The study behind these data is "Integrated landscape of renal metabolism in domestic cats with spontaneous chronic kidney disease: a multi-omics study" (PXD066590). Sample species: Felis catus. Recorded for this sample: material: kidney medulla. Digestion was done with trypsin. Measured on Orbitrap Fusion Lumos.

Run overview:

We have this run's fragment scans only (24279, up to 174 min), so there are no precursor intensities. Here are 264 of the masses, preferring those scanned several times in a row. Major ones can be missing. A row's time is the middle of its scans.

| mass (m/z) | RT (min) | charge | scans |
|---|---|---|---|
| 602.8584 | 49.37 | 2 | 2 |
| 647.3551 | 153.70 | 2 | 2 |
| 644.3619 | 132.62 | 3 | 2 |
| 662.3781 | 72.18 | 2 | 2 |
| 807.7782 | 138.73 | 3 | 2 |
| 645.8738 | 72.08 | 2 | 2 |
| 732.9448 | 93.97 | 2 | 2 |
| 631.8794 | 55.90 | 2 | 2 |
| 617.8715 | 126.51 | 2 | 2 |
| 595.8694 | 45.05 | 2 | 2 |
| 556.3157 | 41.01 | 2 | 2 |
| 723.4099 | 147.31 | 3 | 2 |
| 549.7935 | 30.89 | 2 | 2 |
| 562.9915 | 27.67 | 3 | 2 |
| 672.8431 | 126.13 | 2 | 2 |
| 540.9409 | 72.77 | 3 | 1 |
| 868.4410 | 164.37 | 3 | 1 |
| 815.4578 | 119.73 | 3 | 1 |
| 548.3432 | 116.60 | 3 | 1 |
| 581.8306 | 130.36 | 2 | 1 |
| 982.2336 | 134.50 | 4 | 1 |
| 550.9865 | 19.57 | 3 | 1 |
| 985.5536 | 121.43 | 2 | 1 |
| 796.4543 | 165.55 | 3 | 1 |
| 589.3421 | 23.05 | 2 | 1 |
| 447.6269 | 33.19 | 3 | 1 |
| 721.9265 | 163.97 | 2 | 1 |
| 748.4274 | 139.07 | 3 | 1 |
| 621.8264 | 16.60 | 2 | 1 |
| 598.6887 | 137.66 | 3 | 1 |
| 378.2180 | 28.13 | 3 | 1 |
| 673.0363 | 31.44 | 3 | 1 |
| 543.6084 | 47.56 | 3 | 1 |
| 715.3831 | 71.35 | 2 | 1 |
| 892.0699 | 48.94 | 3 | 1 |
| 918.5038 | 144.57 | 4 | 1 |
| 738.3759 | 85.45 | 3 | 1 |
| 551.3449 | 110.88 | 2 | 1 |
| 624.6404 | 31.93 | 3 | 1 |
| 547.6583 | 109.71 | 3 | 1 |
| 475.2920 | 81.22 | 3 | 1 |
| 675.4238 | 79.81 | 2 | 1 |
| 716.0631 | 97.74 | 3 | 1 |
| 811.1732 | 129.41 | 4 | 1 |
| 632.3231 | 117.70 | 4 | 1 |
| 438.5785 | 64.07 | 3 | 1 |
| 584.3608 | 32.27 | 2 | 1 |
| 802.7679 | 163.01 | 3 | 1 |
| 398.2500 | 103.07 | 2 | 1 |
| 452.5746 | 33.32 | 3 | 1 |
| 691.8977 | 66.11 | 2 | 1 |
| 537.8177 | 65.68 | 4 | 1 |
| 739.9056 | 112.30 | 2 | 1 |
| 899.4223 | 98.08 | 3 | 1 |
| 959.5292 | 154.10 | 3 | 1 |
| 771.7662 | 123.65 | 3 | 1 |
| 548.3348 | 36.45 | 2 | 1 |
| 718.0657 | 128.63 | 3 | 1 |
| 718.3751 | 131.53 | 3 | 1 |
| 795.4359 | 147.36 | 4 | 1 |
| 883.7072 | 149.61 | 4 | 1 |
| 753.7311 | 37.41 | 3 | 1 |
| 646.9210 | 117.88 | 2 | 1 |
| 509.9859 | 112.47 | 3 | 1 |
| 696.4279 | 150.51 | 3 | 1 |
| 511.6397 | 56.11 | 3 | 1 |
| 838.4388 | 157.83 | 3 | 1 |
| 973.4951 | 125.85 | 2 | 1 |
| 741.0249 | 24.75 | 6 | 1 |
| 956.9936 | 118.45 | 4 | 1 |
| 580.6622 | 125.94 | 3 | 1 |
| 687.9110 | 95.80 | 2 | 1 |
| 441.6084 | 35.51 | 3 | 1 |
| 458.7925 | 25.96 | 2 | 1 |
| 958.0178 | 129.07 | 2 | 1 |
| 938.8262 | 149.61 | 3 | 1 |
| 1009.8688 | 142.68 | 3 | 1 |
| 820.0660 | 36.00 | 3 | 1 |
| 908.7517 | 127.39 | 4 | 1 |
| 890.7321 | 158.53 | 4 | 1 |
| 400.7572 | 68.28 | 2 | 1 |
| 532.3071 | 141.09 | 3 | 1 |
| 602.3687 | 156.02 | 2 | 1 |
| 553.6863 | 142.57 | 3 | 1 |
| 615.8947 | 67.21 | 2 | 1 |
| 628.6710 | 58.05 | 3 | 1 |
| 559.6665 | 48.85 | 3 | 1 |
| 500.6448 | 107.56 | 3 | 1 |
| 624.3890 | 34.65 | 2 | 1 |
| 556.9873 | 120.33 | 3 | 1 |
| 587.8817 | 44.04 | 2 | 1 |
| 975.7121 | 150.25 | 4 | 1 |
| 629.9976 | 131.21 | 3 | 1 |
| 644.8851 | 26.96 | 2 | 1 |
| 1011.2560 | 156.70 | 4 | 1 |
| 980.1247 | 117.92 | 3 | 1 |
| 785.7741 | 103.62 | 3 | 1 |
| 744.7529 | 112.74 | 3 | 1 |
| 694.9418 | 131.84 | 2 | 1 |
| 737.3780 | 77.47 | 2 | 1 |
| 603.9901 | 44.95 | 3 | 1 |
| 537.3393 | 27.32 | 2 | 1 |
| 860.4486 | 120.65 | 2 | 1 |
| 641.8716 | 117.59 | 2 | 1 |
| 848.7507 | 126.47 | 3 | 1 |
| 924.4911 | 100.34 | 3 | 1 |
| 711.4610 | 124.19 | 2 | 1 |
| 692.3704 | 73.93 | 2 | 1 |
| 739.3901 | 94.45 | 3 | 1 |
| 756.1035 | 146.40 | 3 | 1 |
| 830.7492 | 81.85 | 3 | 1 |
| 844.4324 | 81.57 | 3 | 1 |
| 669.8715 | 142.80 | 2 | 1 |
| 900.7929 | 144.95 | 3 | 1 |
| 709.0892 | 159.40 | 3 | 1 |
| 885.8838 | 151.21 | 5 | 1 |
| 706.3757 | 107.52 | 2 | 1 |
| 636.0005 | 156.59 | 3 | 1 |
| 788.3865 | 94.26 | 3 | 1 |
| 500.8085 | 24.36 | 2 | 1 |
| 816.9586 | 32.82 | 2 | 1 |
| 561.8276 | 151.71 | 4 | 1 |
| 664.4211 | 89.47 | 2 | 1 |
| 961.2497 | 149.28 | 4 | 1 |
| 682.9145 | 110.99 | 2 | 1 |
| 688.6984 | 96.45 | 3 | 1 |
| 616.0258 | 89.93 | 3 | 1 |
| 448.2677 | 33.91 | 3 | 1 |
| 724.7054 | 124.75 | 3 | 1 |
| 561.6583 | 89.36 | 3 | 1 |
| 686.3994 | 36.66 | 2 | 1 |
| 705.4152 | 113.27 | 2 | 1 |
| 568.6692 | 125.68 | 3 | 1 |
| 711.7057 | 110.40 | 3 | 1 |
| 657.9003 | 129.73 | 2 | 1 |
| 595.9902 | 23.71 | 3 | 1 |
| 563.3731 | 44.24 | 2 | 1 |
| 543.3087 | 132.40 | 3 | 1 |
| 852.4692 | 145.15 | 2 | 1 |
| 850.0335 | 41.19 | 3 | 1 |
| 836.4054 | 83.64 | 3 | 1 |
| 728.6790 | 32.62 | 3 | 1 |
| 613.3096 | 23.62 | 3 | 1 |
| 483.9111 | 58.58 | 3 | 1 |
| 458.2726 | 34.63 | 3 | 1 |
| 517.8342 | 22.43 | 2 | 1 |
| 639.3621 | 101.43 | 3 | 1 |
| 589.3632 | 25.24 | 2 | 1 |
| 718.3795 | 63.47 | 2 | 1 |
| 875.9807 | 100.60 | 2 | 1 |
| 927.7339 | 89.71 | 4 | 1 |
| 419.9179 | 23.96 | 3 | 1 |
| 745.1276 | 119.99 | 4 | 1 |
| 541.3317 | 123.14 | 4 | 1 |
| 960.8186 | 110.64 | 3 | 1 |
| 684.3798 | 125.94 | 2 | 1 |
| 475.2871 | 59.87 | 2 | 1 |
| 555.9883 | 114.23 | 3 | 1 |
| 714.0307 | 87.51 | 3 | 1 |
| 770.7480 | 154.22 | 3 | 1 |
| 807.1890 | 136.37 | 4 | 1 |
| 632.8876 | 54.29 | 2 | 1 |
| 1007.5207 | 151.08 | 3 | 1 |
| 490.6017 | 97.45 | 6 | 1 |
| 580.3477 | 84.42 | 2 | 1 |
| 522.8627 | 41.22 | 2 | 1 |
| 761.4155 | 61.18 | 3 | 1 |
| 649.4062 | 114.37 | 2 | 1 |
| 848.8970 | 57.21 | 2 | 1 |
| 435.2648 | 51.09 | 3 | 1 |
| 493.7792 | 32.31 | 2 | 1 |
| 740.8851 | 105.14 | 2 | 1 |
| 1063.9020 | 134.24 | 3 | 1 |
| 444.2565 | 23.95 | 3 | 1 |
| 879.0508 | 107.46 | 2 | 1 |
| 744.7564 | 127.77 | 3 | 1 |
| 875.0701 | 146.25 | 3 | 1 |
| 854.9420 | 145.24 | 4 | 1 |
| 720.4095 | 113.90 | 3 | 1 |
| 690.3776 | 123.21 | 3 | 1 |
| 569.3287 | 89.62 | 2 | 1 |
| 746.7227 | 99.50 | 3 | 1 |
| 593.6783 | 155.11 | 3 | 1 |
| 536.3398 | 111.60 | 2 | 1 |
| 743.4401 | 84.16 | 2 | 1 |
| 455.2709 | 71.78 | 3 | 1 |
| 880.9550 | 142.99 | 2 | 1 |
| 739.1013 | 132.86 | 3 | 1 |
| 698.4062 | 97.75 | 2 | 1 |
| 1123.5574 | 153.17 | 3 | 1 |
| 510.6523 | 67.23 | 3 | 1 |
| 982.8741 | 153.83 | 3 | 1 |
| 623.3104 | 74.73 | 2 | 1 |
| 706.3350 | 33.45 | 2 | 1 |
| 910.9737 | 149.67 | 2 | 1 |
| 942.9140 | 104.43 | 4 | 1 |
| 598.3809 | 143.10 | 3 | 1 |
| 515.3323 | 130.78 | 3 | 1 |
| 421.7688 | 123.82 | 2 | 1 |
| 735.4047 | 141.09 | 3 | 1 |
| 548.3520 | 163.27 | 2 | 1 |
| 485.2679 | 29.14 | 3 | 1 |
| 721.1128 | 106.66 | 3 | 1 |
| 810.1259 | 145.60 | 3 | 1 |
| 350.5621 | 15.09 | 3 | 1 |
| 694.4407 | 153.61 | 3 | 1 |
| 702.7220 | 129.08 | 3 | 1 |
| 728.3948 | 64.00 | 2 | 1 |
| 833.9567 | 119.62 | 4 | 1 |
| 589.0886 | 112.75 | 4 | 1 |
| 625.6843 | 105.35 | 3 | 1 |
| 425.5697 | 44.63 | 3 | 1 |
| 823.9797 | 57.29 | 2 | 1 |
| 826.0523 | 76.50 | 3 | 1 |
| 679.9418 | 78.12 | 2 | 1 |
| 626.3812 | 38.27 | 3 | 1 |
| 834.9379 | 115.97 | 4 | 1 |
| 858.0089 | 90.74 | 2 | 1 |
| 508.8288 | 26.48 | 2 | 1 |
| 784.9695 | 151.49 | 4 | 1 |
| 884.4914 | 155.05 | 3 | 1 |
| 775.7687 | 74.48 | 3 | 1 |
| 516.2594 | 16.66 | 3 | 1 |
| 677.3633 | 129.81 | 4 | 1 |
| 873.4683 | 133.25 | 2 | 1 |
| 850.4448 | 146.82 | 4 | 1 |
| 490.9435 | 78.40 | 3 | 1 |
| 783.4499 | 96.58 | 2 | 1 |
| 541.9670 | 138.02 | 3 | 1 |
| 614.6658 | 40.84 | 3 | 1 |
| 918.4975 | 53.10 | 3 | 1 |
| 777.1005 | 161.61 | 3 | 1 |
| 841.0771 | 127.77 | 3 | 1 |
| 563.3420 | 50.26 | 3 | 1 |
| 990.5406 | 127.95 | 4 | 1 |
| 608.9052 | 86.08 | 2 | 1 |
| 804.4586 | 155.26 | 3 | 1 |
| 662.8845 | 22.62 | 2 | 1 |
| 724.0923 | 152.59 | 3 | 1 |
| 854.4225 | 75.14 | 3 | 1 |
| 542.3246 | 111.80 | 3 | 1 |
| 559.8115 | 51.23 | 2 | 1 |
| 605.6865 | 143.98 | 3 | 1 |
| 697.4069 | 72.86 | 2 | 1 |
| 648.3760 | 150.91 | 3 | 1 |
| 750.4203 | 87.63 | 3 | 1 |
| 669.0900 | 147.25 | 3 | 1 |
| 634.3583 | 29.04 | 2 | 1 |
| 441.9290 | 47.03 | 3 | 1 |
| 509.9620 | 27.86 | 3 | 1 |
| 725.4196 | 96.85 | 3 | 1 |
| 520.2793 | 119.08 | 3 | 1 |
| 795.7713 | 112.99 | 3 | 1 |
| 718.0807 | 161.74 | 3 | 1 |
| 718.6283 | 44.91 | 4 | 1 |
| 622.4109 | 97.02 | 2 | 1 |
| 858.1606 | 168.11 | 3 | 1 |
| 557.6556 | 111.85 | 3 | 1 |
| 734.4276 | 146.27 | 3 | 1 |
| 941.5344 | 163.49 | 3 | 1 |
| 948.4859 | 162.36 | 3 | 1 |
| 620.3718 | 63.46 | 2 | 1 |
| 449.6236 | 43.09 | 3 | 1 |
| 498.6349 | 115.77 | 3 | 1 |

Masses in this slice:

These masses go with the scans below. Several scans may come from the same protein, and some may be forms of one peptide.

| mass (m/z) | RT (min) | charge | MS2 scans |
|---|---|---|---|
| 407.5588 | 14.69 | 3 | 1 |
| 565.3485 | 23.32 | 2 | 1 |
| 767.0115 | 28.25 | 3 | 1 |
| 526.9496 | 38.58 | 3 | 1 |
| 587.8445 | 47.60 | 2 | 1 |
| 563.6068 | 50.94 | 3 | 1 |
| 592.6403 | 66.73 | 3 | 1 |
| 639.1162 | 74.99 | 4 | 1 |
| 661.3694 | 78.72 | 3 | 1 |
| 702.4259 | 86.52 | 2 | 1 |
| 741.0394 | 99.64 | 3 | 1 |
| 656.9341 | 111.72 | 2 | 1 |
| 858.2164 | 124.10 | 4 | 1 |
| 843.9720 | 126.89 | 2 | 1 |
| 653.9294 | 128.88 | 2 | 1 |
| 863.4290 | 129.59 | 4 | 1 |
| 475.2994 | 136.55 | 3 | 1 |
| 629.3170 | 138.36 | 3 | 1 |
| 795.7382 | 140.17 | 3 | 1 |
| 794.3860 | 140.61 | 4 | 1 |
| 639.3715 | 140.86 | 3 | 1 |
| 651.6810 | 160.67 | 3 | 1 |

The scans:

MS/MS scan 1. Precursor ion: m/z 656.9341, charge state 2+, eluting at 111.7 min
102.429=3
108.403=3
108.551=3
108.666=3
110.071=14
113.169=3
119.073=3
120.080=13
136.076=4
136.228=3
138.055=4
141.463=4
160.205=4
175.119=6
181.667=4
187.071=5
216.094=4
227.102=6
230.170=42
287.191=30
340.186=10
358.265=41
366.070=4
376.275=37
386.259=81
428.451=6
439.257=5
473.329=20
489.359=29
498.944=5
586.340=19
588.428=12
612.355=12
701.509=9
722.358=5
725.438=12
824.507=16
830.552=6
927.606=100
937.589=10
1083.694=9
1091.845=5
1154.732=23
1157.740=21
Ions assigned:
ion	m/z
y1 +K(+229.16)	376.28
y2 +L	489.36
y3 +V	588.43
y4 +L	701.51
y5 +E	830.55
y6 +P	927.61
b1 +(+229.16)-G	287.19
b2 +V	386.26
b4 +PE	612.36
b5 +L	725.44
b6 +V	824.51
b7 +L	937.59
a2	358.27
int(PE)	227.10
int(PEL)	340.19
int(VPEL)	439.26
whole tag	230.17
Candidate peptides:
* (+229.16)-GVPELVLK(+229.16) (confidence 99%)
Source protein: Integrin subunit alpha 6 (ITGA6, A0ABI7ZUC6)

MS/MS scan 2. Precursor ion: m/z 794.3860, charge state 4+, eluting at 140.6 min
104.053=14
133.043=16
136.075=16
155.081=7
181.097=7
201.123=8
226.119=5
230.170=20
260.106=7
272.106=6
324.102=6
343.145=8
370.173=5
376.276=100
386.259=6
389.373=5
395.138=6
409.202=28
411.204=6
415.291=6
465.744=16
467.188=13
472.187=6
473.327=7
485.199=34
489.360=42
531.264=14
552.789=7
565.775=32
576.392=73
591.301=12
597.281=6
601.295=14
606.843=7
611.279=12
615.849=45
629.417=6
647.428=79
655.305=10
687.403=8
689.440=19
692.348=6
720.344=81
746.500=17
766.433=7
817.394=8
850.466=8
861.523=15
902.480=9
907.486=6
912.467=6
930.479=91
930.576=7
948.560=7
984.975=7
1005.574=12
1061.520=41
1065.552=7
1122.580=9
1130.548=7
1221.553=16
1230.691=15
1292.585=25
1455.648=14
Ions assigned:
ion	m/z
y1 +K(+229.16)	376.28
y2 +I	489.36
y3 +S	576.39
y4 +A	647.43
y5 +V	746.50
y6 +D	861.52
y7 +S	948.56
y8 +G	1005.57
y11 +PGA	1230.69
y11^2	615.85
b3 +(+229.16)-MTE	591.30
b4 +E	720.34
b5 +P	817.39
b6 +L	930.48
b7 +M	1061.52
b8 +C(+57.02)	1221.55
b9 +A	1292.59
b10 +Y	1455.65
y4-H2O	629.42
y11-H2O^2	606.84
b6-H2O	912.47
a4	692.35
a6	902.48
int(PG)	155.08
int(VT)	201.12
int(PGA)	226.12
int(C(+57.02)V)	260.11
int(YC(+57.02))	324.10
int(PGAGS)	370.17
int(C(+57.02)AY)	395.14
int(PGAGSD)	485.20
M immonium	104.05
C(cam) immonium	133.04
Y immonium	136.08
whole tag	230.17
Candidate peptides:
* (+229.16)-MTEEPLMC(+57.02)AYC(+57.02)VTEPGAGSDVASIK(+229.16) (confidence 99%)
Source protein: Medium-chain specific acyl-CoA dehydrogenase, mitochondrial (ALDH1A3, A0ABI7Y1A1)

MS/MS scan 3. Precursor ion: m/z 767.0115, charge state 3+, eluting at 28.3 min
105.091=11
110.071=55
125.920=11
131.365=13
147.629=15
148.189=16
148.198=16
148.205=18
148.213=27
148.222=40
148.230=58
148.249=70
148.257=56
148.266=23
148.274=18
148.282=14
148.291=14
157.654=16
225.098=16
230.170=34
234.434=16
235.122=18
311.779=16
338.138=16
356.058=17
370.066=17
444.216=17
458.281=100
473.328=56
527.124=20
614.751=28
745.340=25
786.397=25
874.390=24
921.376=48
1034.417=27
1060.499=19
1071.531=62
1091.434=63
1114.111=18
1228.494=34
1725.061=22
Ions assigned:
ion	m/z
y6	745.34
y7 +E	874.39
y8 +C(+57.02)	1034.42
y9 +G	1091.43
y10 +H	1228.49
y10^2	614.75
y16^2	921.38
b2 +(+229.16)-LD	458.28
b5 +PC(+57.02)A	786.40
b8 +LGD	1071.53
H immonium	110.07
whole tag	230.17
Candidate peptides:
* (+229.16)-LDPC(+57.02)ALGDHGC(+57.02)EHSC(+57.02)VSR (confidence 90%)
Source protein: VWFA domain-containing protein (MATN2, A0ABI7ZMB3)

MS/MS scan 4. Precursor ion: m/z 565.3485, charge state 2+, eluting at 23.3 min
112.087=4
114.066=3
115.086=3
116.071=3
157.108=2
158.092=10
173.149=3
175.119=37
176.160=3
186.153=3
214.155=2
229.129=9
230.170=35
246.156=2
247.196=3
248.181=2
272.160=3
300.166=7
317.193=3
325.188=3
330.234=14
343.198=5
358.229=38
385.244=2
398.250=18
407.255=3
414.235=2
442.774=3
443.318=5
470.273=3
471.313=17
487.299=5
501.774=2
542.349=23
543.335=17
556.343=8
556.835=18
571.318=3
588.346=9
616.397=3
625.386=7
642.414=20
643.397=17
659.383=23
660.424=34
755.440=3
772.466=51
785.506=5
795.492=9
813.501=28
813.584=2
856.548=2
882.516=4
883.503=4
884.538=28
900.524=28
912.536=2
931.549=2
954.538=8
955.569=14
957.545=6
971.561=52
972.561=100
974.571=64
Ions assigned:
ion	m/z
y1 +R	175.12
y2 +A	246.16
y3 +A	317.19
y5 +GL	487.30
y8 +SVV	772.47
b1 +(+229.16)-Q	358.23
b4 +SVV	643.40
b6 +GL	813.50
b7 +A	884.54
b8 +A	955.57
y1-H2O	157.11
y1-NH3	158.09
y2-NH3	229.13
y3-NH3	300.17
y5-NH3	470.27
y8-NH3	755.44
b4-H2O	625.39
b6-H2O	795.49
a1	330.23
a6	785.51
a7	856.55
precursor-H2O^2	556.34
precursor-NH3^2	556.84
int(SVVG)	343.20
R-NH3 immonium	112.09
whole tag	230.17
Candidate peptides:
* (+229.16)-QSVVGLAAR (confidence 99%)
Source protein: non-specific serine/threonine protein kinase (PINK1, A0ABI7ZZ73)

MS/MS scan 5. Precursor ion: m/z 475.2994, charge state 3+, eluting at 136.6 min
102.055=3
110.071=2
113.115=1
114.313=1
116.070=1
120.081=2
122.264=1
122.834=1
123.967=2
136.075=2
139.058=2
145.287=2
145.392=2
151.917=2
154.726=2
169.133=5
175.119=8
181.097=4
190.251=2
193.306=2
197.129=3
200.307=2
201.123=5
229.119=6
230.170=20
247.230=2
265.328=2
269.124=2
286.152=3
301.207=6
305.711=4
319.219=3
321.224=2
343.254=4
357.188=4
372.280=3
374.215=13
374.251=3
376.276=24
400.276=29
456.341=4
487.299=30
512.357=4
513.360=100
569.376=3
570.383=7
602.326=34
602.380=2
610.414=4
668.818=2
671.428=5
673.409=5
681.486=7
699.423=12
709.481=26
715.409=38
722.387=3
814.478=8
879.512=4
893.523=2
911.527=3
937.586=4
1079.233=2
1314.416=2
Ions assigned:
ion	m/z
y1 +R	175.12
y3 +AQ	374.22
y4 +L	487.30
y5 +D	602.33
y6 +L	715.41
y7 +V	814.48
y8 +P	911.53
b1 +(+229.16)-A	301.21
b2 +V	400.28
b3 +L	513.36
b4 +P	610.41
b5 +V	709.48
b7 +LD	937.59
y2-NH3	286.15
y3-NH3	357.19
y8-H2O	893.52
a2	372.28
a5	681.49
int(PV-CO)	169.13
int(PV)	197.13
int(LD-CO)	201.12
int(LD)	229.12
whole tag	230.17
Candidate peptides:
* (+229.16)-AVLPVLDLAQR (confidence 99%)
Source protein: NADH dehydrogenase [ubiquinone] flavoprotein 2, mitochondrial (NDUFV2, A0ABI7WAG3)

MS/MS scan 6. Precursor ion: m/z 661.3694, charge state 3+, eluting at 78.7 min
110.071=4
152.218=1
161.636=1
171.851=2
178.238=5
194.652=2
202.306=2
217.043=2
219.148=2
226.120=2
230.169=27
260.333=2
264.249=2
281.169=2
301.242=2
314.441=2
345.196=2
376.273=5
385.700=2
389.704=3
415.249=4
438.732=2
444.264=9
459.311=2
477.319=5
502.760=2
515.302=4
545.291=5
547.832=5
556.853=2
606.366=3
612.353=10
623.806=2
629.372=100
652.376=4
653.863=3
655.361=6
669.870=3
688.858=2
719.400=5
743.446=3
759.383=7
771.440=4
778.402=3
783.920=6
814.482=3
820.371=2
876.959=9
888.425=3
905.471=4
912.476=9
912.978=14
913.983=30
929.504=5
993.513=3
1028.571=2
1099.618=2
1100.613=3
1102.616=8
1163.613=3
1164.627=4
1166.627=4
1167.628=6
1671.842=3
Ions assigned:
ion	m/z
y1 +K(+229.16)	376.27
y2 +T	477.32
y3 +E	606.37
y5^2 +MK(+229.16)	547.83
y6^2 +E	612.35
y7^2 +D	669.87
y8^2 +V	719.40
y9^2 +E	783.92
b2 +(+229.16)-WE	545.29
b4 +VD	759.38
b5 +E	888.43
b7^2 +MK(+229.16)	688.86
y2-H2O	459.31
precursor-H2O^3	655.36
whole tag	230.17
Candidate peptides:
* (+229.16)-WEVDEMK(+229.16)ETK(+229.16) (confidence 99%)
Source protein: Calnexin (CANX, A0ABI7ZKC6)

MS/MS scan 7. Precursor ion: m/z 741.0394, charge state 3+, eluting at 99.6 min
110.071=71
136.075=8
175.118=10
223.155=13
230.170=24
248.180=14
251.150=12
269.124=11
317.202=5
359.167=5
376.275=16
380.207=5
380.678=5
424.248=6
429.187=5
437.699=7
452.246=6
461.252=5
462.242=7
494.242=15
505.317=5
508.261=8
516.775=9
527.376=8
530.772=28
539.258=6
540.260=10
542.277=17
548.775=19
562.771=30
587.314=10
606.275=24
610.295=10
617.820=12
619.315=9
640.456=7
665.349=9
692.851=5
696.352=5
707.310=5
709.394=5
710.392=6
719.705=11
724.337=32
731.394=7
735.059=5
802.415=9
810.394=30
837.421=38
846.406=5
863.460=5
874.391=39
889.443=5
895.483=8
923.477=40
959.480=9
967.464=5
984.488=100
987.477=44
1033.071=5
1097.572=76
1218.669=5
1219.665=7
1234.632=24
Ions assigned:
ion	m/z
y1 +R	175.12
y4 +YNS	539.26
y5 +A	610.30
y6 +N	724.34
y7 +I	837.42
y8 +F	984.49
y9 +L	1097.57
y10 +H	1234.63
y10^2	617.82
b3 +(+229.16)-DM(+15.99)N	606.28
b6 +PGN	874.39
b7 +L	987.48
b8^2 +H	562.77
b9^2 +L	619.32
b10^2 +F	692.85
y3-NH3	359.17
y6-NH3	707.31
y8-NH3	967.46
b3-CH4SO	542.28
b5-CH4SO	696.35
b6-CH4SO	810.39
b7-CH4SO	923.48
a1	317.20
a7	959.48
precursor-CH4SO^3	719.71
int(LH-CO)	223.16
int(LH)	251.15
int(NPG)	269.12
H immonium	110.07
Y immonium	136.08
whole tag	230.17
Candidate peptides:
* (+229.16)-DM(+15.99)NPGNLHLFINAYNSR (confidence 99%)
Source protein: N-myc downstream-regulated gene 1 protein (NDRG1, A0ABI7WCY6)

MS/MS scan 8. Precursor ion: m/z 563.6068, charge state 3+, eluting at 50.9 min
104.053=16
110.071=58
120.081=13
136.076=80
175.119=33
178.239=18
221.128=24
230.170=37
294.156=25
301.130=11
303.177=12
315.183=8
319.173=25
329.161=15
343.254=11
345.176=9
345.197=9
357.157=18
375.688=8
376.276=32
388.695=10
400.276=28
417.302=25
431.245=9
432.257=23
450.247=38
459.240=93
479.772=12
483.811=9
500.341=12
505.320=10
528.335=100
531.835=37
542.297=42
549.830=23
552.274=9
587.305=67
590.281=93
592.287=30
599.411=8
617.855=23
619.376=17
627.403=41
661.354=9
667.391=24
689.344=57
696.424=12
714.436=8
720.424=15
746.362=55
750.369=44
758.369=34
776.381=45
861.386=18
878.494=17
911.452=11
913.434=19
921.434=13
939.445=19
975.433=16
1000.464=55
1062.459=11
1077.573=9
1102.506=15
Ions assigned:
ion	m/z
y1 +R	175.12
y2 +Q	303.18
y3 +F	450.25
y4 +H	587.31
y4^2	294.16
y5 +Y	750.37
y5^2	375.69
y6 +Y	913.43
y7 +S	1000.46
b1 +(+229.16)-D	345.20
b2 +N	459.24
b3 +M	590.28
b4 +V	689.34
b5 +S	776.38
b6 +Y	939.45
b7 +Y	1102.51
b5-H2O	758.37
b6-H2O	921.43
a2	431.25
a4	661.35
a6	911.45
int(YH)	301.13
M immonium	104.05
H immonium	110.07
F immonium	120.08
Y immonium	136.08
whole tag	230.17
Candidate peptides:
* (+229.16)-DNMVSYYHFQR (confidence 99%)
Source protein: Sulfotransferase (SULT1C4, A0ABI7VZS8)

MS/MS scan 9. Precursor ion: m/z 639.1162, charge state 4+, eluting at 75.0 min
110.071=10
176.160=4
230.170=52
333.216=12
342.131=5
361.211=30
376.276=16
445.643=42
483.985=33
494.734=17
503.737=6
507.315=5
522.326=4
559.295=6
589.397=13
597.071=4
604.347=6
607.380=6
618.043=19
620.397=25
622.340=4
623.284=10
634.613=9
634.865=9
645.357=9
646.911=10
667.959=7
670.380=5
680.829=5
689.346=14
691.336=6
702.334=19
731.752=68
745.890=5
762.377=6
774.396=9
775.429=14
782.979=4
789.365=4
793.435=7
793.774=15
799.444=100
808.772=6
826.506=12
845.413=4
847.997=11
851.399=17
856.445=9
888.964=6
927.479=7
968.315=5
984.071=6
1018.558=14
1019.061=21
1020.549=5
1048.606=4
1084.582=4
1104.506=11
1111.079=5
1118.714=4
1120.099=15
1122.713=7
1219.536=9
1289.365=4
Ions assigned:
ion	m/z
y1 +K(+229.16)	376.28
y3 +PF	620.40
y5^2 +K(+229.16)K(+229.16)	667.96
y5^3	445.64
y6^3 +D	483.99
y7^3 +D	522.33
y8^2 +S	826.51
y10^3 +SL	618.04
y11^2 +D	984.07
y12^2 +E	1048.61
y13^3 +P	731.75
b1 +(+229.16)-M	361.21
b4 +PED	702.33
b5 +S	789.37
b8 +LSD	1104.51
b9 +D	1219.54
b11^3 +K(+229.16)K(+229.16)	645.36
a1	333.22
precursor-H2O^4	634.61
precursor-NH3^4	634.87
int(PED)	342.13
whole tag	230.17
Candidate peptides:
* (+229.16)-MPEDSLSDDK(+229.16)K(+229.16)PFK(+229.16) (confidence 99%)
Source protein: Caldesmon 1 (CALD1, A0ABI7WYJ1)

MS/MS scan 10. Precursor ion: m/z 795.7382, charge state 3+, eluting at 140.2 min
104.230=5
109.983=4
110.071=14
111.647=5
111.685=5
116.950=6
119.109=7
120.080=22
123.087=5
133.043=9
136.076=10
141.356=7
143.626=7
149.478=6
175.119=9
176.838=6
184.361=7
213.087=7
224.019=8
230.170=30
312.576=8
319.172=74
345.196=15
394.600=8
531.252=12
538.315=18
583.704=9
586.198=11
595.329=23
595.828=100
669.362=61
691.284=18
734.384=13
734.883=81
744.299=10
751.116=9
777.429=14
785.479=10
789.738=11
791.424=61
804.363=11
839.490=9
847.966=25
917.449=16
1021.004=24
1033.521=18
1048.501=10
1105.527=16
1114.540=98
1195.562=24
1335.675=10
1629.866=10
Ions assigned:
ion	m/z
y1 +R	175.12
y3 +GS	319.17
y5 +PD	531.25
y6 +C(+57.02)	691.28
y7 +L	804.36
y8 +L	917.45
y10 +FM	1195.56
y15^2	1021.00
b1 +(+229.16)-D	345.20
b5^2	538.32
b6^2 +D	595.83
b7^2 +F	669.36
b8^2 +M	734.88
b9^2 +L	791.42
b10^2 +L	847.97
precursor-H2O^3	789.74
int(PD)	213.09
F immonium	120.08
C(cam) immonium	133.04
whole tag	230.17
Candidate peptides:
* (+229.16)-DLK(+229.16)MEDFMLLC(+57.02)PDGSR (confidence 99%)
Source protein: Serotransferrin (TF, A0ABI7XZV6)

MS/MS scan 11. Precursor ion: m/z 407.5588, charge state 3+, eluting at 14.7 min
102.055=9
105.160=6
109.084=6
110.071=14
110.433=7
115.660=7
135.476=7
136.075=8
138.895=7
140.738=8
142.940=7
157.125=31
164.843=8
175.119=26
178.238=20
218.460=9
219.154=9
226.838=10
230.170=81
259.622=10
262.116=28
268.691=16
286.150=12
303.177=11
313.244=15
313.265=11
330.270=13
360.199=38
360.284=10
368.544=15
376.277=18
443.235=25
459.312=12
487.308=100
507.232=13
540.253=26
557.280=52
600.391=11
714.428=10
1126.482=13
Ions assigned:
ion	m/z
y1 +R	175.12
y2 +Q	303.18
y3 +G	360.20
y4 +M(+15.99)	507.23
b2 +K(+229.16)E	487.31
b3 +L	600.39
b4 +N	714.43
y2-NH3	286.15
y4-CH4SO	443.24
y5-CH4SO	557.28
a1	330.27
a2	459.31
E immonium	102.06
whole tag	230.17
Candidate peptides:
* K(+229.16)ELNM(+15.99)GQR (confidence 90%)
Source protein: Medium-chain specific acyl-CoA dehydrogenase, mitochondrial (ALDH1A3, A0ABI7Y1A1)

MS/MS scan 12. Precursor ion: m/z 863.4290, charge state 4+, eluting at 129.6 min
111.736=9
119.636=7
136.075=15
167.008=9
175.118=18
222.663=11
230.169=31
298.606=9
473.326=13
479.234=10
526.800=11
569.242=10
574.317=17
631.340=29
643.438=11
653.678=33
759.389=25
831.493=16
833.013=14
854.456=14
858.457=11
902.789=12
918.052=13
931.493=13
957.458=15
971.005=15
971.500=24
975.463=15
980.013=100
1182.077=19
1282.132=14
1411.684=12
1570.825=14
Ions assigned:
ion	m/z
y1 +R	175.12
y12^2	931.49
y13^2 +P	980.01
y13^3	653.68
y17^2	1182.08
y19^2 +SL	1282.13
b3 +(+229.16)-GWT	574.32
b4 +G	631.34
b5 +Q	759.39
b7 +ES	975.46
y11-NH3^2	858.46
y13-H2O^2	971.01
y13-NH3^2	971.50
b7-H2O	957.46
whole tag	230.17
Candidate peptides:
* (+229.16)-GWTGQESLSDSDPEMWELLQREK(+229.16)DR (confidence 90%)
Source protein: Serine hydroxymethyltransferase (SHMT2, A0ABI7YGU1)

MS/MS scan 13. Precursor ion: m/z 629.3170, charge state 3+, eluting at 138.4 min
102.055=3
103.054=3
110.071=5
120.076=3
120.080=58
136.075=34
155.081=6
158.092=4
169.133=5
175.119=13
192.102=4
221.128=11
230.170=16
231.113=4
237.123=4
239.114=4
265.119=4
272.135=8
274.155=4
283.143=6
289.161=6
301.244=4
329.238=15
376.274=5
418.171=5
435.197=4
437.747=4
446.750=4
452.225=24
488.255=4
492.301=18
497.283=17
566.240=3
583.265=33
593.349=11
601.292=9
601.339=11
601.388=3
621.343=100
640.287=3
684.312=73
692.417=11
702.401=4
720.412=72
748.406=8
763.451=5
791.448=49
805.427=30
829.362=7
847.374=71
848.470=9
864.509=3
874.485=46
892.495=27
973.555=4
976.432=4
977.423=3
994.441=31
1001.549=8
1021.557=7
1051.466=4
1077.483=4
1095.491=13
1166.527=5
Ions assigned:
ion	m/z
y1 +R	175.12
y2 +N	289.16
y3 +Y	452.23
y4 +M	583.27
y5 +T	684.31
y6 +Y	847.37
y7 +F	994.44
y8 +T	1095.49
y9 +A	1166.53
b1 +(+229.16)-V	329.24
b2 +Y	492.30
b3 +E	621.34
b4 +V	720.41
b5 +A	791.45
b6 +T	892.50
y1-NH3	158.09
y2-NH3	272.14
y3-NH3	435.20
y4-NH3	566.24
y6-H2O	829.36
y7-H2O	976.43
y7-NH3	977.42
y8-H2O	1077.48
b4-H2O	702.40
b6-H2O	874.49
b7-H2O	1021.56
a1	301.24
a3	593.35
a4	692.42
a5	763.45
int(YT-CO)	237.12
int(YT)	265.12
E immonium	102.06
F immonium	120.08
Y immonium	136.08
whole tag	230.17
Candidate peptides:
* (+229.16)-VYEVATFYTMYNR (confidence 99%)
Source protein: NADH dehydrogenase [ubiquinone] flavoprotein 2, mitochondrial (NDUFV2, A0ABI7WAG3)

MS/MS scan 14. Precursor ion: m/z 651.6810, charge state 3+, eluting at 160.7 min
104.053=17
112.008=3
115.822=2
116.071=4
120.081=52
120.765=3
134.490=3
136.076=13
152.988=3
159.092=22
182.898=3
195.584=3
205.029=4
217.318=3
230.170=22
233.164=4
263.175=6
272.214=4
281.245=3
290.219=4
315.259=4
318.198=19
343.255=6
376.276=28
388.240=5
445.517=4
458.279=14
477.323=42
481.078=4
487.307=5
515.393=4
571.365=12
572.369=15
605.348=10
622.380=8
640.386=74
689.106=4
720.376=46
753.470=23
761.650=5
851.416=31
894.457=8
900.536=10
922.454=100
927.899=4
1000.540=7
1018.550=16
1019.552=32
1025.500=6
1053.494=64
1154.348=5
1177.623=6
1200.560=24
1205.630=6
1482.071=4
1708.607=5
Ions assigned:
ion	m/z
y1 +K(+229.16)	376.28
y2 +T	477.32
y3 +Y	640.39
y4 +I	753.47
y5 +F	900.54
b1 +(+229.16)-L	343.26
b3 +FD	605.35
b4 +D	720.38
b5 +M	851.42
b6 +A	922.45
b7 +M	1053.49
b8 +F	1200.56
y3-H2O	622.38
a1	315.26
a6	894.46
a7	1025.50
M immonium	104.05
F immonium	120.08
Y immonium	136.08
whole tag	230.17
Candidate peptides:
* (+229.16)-LFDDMAMFIYTK(+229.16) (confidence 98%)
Source protein: Peroxisomal biogenesis factor 11 gamma (PEX11G, A0ABI8AIG0)

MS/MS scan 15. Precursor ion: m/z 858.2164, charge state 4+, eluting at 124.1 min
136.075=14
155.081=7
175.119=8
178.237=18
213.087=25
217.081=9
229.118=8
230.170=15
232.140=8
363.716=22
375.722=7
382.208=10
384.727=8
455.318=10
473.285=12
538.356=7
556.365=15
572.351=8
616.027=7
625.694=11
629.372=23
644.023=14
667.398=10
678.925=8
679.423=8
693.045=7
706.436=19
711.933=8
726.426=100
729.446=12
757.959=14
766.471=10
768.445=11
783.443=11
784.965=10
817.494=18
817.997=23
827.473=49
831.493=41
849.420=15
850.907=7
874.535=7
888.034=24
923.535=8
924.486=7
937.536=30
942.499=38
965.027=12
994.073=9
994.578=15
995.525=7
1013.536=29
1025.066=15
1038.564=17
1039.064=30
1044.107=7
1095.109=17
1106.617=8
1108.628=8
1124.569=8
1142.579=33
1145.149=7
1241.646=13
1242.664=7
Ions assigned:
ion	m/z
y1 +R	175.12
y2 +G	232.14
y4 +QI	473.29
y5 +V	572.35
y6 +G	629.37
y7 +P	726.43
y7^2	363.72
y8 +T	827.47
y9 +D	942.50
y10 +A	1013.54
y11 +E	1142.58
y12 +V	1241.65
b15^2	965.03
b16^2 +F	1038.56
b17^2 +I	1095.11
y9-H2O	924.49
y10-H2O	995.53
y11-H2O	1124.57
int(PG)	155.08
int(DP)	213.09
int(DT)	217.08
int(VE)	229.12
int(PGVQ)	382.21
int(PK(+229.16))	455.32
int(PK(+229.16)T-H2O)	538.36
int(PK(+229.16)T)	556.37
int(PDPK(+229.16))	667.40
int(PDPK(+229.16)T)	768.45
whole tag	230.17
b16^2 isotope	1039.06
Candidate peptides:
* SDPDPK(+229.16)TPAGK(+229.16)AFTGFIVEADTPGVQIGR (confidence 90%)
Source protein: Medium-chain specific acyl-CoA dehydrogenase, mitochondrial (ALDH1A3, A0ABI7Y1A1)

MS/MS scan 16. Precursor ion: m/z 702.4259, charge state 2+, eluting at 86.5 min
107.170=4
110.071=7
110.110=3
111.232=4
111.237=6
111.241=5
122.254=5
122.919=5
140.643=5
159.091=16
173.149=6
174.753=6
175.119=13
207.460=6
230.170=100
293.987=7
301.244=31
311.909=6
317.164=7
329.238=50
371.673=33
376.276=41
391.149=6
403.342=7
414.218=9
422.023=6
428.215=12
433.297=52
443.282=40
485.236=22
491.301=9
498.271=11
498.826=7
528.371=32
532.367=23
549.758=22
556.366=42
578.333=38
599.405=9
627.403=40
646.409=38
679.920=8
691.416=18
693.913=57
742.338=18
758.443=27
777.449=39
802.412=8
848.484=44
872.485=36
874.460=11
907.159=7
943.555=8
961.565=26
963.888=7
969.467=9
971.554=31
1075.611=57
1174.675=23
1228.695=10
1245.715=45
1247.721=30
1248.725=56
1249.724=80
Ions assigned:
ion	m/z
y1 +K(+229.16)	376.28
y2 +G	433.30
y3 +V	532.37
y4 +N	646.41
y5 +M	777.45
y6 +A	848.48
y7 +L	961.57
y8 +N	1075.61
b1 +(+229.16)-V	329.24
b2 +N	443.28
b3 +L	556.37
b4 +A	627.40
b5 +M	758.44
b6 +N	872.49
b7 +V	971.55
a1	301.24
a3	528.37
a4	599.41
a7	943.56
precursor-NH3^2	693.91
whole tag	230.17
Candidate peptides:
* (+229.16)-VNLAMNVGK(+229.16) (confidence 99%)
Source protein: Pyruvate kinase PKM (PKM, P11979)
Probably co-isolated: (+229.16)-MHEDINEEWISDK(+229.16) (3+, m/z 702.02): y2 491.30, b2 498.27, y3 578.33, y4 691.42, b4 742.34, b6 969.47

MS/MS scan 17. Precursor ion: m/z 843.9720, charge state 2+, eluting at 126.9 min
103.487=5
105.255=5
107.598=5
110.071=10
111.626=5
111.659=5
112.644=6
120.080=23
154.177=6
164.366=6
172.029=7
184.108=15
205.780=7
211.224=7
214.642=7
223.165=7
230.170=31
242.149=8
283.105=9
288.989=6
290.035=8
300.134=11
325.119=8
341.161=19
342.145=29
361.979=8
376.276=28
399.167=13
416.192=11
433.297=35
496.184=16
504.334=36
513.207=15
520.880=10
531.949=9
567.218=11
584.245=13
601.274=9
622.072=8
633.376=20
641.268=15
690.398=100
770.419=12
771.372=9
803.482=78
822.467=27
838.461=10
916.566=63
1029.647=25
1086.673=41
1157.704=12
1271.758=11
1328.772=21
Ions assigned:
ion	m/z
y1 +K(+229.16)	376.28
y2 +G	433.30
y3 +A	504.33
y4 +E	633.38
y5 +G	690.40
y6 +L	803.48
y7 +L	916.57
y8 +L	1029.65
y9 +G	1086.67
y10 +A	1157.70
y11 +N	1271.76
y12 +G	1328.77
b4	416.19
b6 +NA	601.27
b8 +GL	771.37
b3-H2O	341.16
b3-NH3	342.15
b4-NH3	399.17
b5-NH3	513.21
b6-NH3	584.25
b7-NH3	641.27
a2	184.11
int(AGL)	242.15
F immonium	120.08
whole tag	230.17
Candidate peptides:
* NPFGNAGLLLGEAGK(+229.16) (confidence 99%)
Source protein: Very long-chain specific acyl-CoA dehydrogenase, mitochondrial (ACADVL, A0ABI7XMS7)

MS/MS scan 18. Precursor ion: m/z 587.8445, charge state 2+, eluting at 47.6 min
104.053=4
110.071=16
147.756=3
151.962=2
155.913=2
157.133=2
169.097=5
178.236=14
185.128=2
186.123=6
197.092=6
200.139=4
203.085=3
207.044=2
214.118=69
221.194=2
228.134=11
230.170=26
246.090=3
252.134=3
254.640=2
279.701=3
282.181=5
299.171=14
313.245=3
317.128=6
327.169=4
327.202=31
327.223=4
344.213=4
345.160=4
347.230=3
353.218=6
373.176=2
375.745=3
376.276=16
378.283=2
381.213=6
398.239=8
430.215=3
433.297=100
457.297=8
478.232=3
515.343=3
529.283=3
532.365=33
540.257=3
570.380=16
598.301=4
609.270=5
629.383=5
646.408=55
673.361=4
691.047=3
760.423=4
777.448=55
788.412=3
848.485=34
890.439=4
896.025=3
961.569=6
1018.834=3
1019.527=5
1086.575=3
Compared with scan 16, the neutral mass is about 229.16 Da lighter. Recurring here: scan 16's y1, y2, y3, y4, y5, y6 and y7. Shifted by that mass: that scan's b2 to 214.12, b3 to 327.20, b4 to 398.24, b5 to 529.28.
Ions assigned:
ion	m/z
y1 +K(+229.16)	376.28
y2 +G	433.30
y3 +V	532.37
y4 +N	646.41
y5 +M	777.45
y6 +A	848.49
y7 +L	961.57
b2 +VN	214.12
b3 +L	327.20
b4 +A	398.24
b5 +M	529.28
y3-NH3	515.34
y4-NH3	629.38
y5-NH3	760.42
b2-NH3	197.09
b4-NH3	381.21
a2	186.12
int(LA-CO)	157.13
int(LA)	185.13
int(NL-CO)	200.14
int(AM)	203.09
int(NL)	228.13
int(MN)	246.09
int(NLA)	299.17
int(AMN)	317.13
int(MNV)	345.16
M immonium	104.05
whole tag	230.17
Candidate peptides:
* VNLAMNVGK(+229.16) (confidence 99%)
Source protein: Pyruvate kinase PKM (PKM, P11979)

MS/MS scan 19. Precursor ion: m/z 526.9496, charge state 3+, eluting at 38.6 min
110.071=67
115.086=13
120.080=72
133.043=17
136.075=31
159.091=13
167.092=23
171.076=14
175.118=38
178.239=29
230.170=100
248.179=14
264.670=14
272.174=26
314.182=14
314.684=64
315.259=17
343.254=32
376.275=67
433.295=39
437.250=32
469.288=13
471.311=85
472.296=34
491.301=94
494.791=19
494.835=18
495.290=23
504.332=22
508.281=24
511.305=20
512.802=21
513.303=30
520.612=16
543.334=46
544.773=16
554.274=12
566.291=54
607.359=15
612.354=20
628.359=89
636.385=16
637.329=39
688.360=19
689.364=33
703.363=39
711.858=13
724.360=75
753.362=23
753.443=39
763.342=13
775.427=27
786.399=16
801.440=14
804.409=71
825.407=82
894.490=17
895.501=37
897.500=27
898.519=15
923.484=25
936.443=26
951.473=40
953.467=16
Ions assigned:
ion	m/z
y2 +K(+229.16)D	491.30
y3 +H	628.36
y3^2	314.68
y4 +F	775.43
y7^2 +AC(+57.02)T	554.27
b1 +(+229.16)-L	343.25
b2 +E	472.30
b3 +A	543.33
b4 +C(+57.02)	703.36
b5 +T	804.41
b6 +F	951.47
b7^2 +H	544.77
b5-H2O	786.40
a1	315.26
a6	923.48
H immonium	110.07
F immonium	120.08
C(cam) immonium	133.04
whole tag	230.17
Candidate peptides:
* (+229.16)-LEAC(+57.02)TFHK(+229.16)D (confidence 99%)
Source protein: Serotransferrin (TF, A0ABI7XZV6)

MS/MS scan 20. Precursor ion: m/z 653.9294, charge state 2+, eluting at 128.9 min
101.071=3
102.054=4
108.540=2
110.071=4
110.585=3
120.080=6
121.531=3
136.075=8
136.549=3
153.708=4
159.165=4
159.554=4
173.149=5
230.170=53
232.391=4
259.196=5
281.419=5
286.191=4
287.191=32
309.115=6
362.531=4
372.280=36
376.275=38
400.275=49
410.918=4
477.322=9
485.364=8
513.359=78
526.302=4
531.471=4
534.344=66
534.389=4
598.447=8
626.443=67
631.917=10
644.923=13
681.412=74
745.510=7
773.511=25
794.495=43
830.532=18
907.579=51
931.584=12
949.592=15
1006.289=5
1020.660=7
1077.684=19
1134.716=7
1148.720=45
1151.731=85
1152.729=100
Ions assigned:
ion	m/z
y1 +K(+229.16)	376.28
y2 +T	477.32
y3 +G	534.34
y4 +F	681.41
y5 +L	794.50
y6 +L	907.58
y7 +I	1020.66
b1 +(+229.16)-G	287.19
b2 +I	400.28
b3 +L	513.36
b4 +L	626.44
b5 +F	773.51
b6 +G	830.53
b7 +T	931.58
a1	259.20
a2	372.28
a3	485.36
a4	598.45
precursor-H2O^2	644.92
F immonium	120.08
whole tag	230.17
Candidate peptides:
* (+229.16)-GILLFGTK(+229.16) (confidence 99%)
Source protein: Very long-chain specific acyl-CoA dehydrogenase, mitochondrial (ACADVL, A0ABI7XMS7)

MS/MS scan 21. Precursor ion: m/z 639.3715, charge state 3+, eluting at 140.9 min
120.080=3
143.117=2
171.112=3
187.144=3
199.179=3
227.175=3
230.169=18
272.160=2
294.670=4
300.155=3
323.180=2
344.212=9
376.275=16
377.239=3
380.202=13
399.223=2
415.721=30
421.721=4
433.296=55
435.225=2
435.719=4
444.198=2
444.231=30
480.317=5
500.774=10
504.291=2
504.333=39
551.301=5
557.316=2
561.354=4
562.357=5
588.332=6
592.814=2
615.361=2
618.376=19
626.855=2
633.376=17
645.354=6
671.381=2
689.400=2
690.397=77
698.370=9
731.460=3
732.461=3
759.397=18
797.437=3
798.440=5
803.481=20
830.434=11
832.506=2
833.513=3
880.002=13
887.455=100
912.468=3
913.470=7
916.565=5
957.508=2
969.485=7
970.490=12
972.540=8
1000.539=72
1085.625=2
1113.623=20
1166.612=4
Relative to scan 17, this peptide measures about 229.16 Da heavier. Shared peaks include that scan's y1, y2, y3, y4, y5, y6 and y7. Moved by the same mass: scan 17's b4 to 645.35, b6 to 830.43, b8 to 1000.54.
Ions assigned:
ion	m/z
y1 +K(+229.16)	376.28
y2 +G	433.30
y3 +A	504.33
y4 +E	633.38
y5 +G	690.40
y6 +L	803.48
y7 +L	916.57
b1 +(+229.16)-N	344.21
b3 +PF	588.33
b4 +G	645.35
b5 +N	759.40
b6 +A	830.43
b7 +G	887.46
b8 +L	1000.54
b9 +L	1113.62
y4-H2O	615.36
a8	972.54
a9	1085.63
int(GL-CO)	143.12
int(GL)	171.11
int(LL-CO)	199.18
int(LL)	227.18
int(LGE)	300.16
F immonium	120.08
whole tag	230.17
Candidate peptides:
* (+229.16)-NPFGNAGLLLGEAGK(+229.16) (confidence 99%)
Source protein: Very long-chain specific acyl-CoA dehydrogenase, mitochondrial (ACADVL, A0ABI7XMS7)

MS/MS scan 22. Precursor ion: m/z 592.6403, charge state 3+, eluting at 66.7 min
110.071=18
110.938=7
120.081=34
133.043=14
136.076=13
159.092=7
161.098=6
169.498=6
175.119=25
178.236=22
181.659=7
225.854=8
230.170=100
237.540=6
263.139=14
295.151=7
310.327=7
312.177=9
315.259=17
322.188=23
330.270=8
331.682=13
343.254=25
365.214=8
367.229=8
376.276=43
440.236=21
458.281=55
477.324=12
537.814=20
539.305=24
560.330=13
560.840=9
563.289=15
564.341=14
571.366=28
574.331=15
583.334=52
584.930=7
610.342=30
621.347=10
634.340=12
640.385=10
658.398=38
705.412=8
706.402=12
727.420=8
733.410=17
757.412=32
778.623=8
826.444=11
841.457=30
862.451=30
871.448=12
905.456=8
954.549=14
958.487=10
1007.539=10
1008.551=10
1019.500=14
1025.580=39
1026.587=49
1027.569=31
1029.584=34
Ions assigned:
ion	m/z
y1 +R	175.12
y2 +H	312.18
y3 +Q	440.24
y4 +V	539.31
y5 +A	610.34
y6 +F	757.41
y7 +N	871.45
y8 +S	958.49
b2 +(+229.16)-DL	458.28
b3 +L	571.37
b4 +S	658.40
b6 +C(+57.02)S	905.46
b7 +N	1019.50
y2-NH3	295.15
b4-H2O	640.39
H immonium	110.07
F immonium	120.08
C(cam) immonium	133.04
whole tag	230.17
Candidate peptides:
* (+229.16)-DLLSC(+57.02)SNFAVQHR (confidence 95%)
Source protein: VWFA domain-containing protein (MATN2, A0ABI7ZMB3)

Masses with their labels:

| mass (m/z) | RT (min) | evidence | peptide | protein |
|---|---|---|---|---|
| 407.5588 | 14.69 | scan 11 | K(+229.16)ELNM(+15.99)GQR | ALDH1A3 |
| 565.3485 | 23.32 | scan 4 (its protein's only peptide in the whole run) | (+229.16)-QSVVGLAAR | PINK1 (rests on one peptide) |
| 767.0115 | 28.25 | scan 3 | (+229.16)-LDPC(+57.02)ALGDHGC(+57.02)EHSC(+57.02)VSR | MATN2 |
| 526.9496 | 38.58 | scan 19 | (+229.16)-LEAC(+57.02)TFHK(+229.16)D | Serotransferrin (A0ABI7XZV6) |
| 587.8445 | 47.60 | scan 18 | VNLAMNVGK(+229.16) | PKM |
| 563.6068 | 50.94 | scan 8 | (+229.16)-DNMVSYYHFQR | SULT1C4 |
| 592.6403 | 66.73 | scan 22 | (+229.16)-DLLSC(+57.02)SNFAVQHR | MATN2 |
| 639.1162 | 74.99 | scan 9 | (+229.16)-MPEDSLSDDK(+229.16)K(+229.16)PFK(+229.16) | CALD1 |
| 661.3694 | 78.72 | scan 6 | (+229.16)-WEVDEMK(+229.16)ETK(+229.16) | CANX |
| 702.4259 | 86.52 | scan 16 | (+229.16)-VNLAMNVGK(+229.16) | PKM |
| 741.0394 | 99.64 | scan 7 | (+229.16)-DM(+15.99)NPGNLHLFINAYNSR | NDRG1 |
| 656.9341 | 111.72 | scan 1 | (+229.16)-GVPELVLK(+229.16) | ITGA6 |
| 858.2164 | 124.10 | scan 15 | SDPDPK(+229.16)TPAGK(+229.16)AFTGFIVEADTPGVQIGR | ALDH1A3 |
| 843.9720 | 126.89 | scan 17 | NPFGNAGLLLGEAGK(+229.16) | ACADVL |
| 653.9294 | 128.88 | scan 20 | (+229.16)-GILLFGTK(+229.16) | ACADVL |
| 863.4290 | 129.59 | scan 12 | (+229.16)-GWTGQESLSDSDPEMWELLQREK(+229.16)DR | SHMT2 |
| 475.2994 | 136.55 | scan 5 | (+229.16)-AVLPVLDLAQR | NDUFV2 |
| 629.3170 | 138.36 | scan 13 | (+229.16)-VYEVATFYTMYNR | NDUFV2 |
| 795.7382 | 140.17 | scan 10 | (+229.16)-DLK(+229.16)MEDFMLLC(+57.02)PDGSR | Serotransferrin (A0ABI7XZV6) |
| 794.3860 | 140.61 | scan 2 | (+229.16)-MTEEPLMC(+57.02)AYC(+57.02)VTEPGAGSDVASIK(+229.16) | ALDH1A3 |
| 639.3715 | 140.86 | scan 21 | (+229.16)-NPFGNAGLLLGEAGK(+229.16) | ACADVL |
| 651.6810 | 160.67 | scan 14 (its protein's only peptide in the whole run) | (+229.16)-LFDDMAMFIYTK(+229.16) | PEX11G (rests on one peptide) |

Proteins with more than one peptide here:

- Scans 2, 11 and 15: 3 peptides of Medium-chain specific acyl-CoA dehydrogenase, mitochondrial (ALDH1A3, A0ABI7Y1A1). These scans cover residues 209-233 and 267-303 of its 481 residues.
- Scans 3 and 22: 2 peptides of VWFA domain-containing protein (MATN2, A0ABI7ZMB3). These scans cover residues 527-544 and 872-884 of its 957 residues.
- Scans 5 and 13: 2 peptides of NADH dehydrogenase [ubiquinone] flavoprotein 2, mitochondrial (NDUFV2, A0ABI7WAG3). These scans cover residues 56-66 and 90-102 of its 227 residues.
- Scans 10 and 19: 2 peptides of Serotransferrin (TF, A0ABI7XZV6). These scans cover residues 582-597 and 700-708 of its 708 residues.
- Scans 17, 20 and 21: 2 peptides of Very long-chain specific acyl-CoA dehydrogenase, mitochondrial (ACADVL, A0ABI7XMS7). These scans cover residues 188-195 and 493-507 of its 655 residues.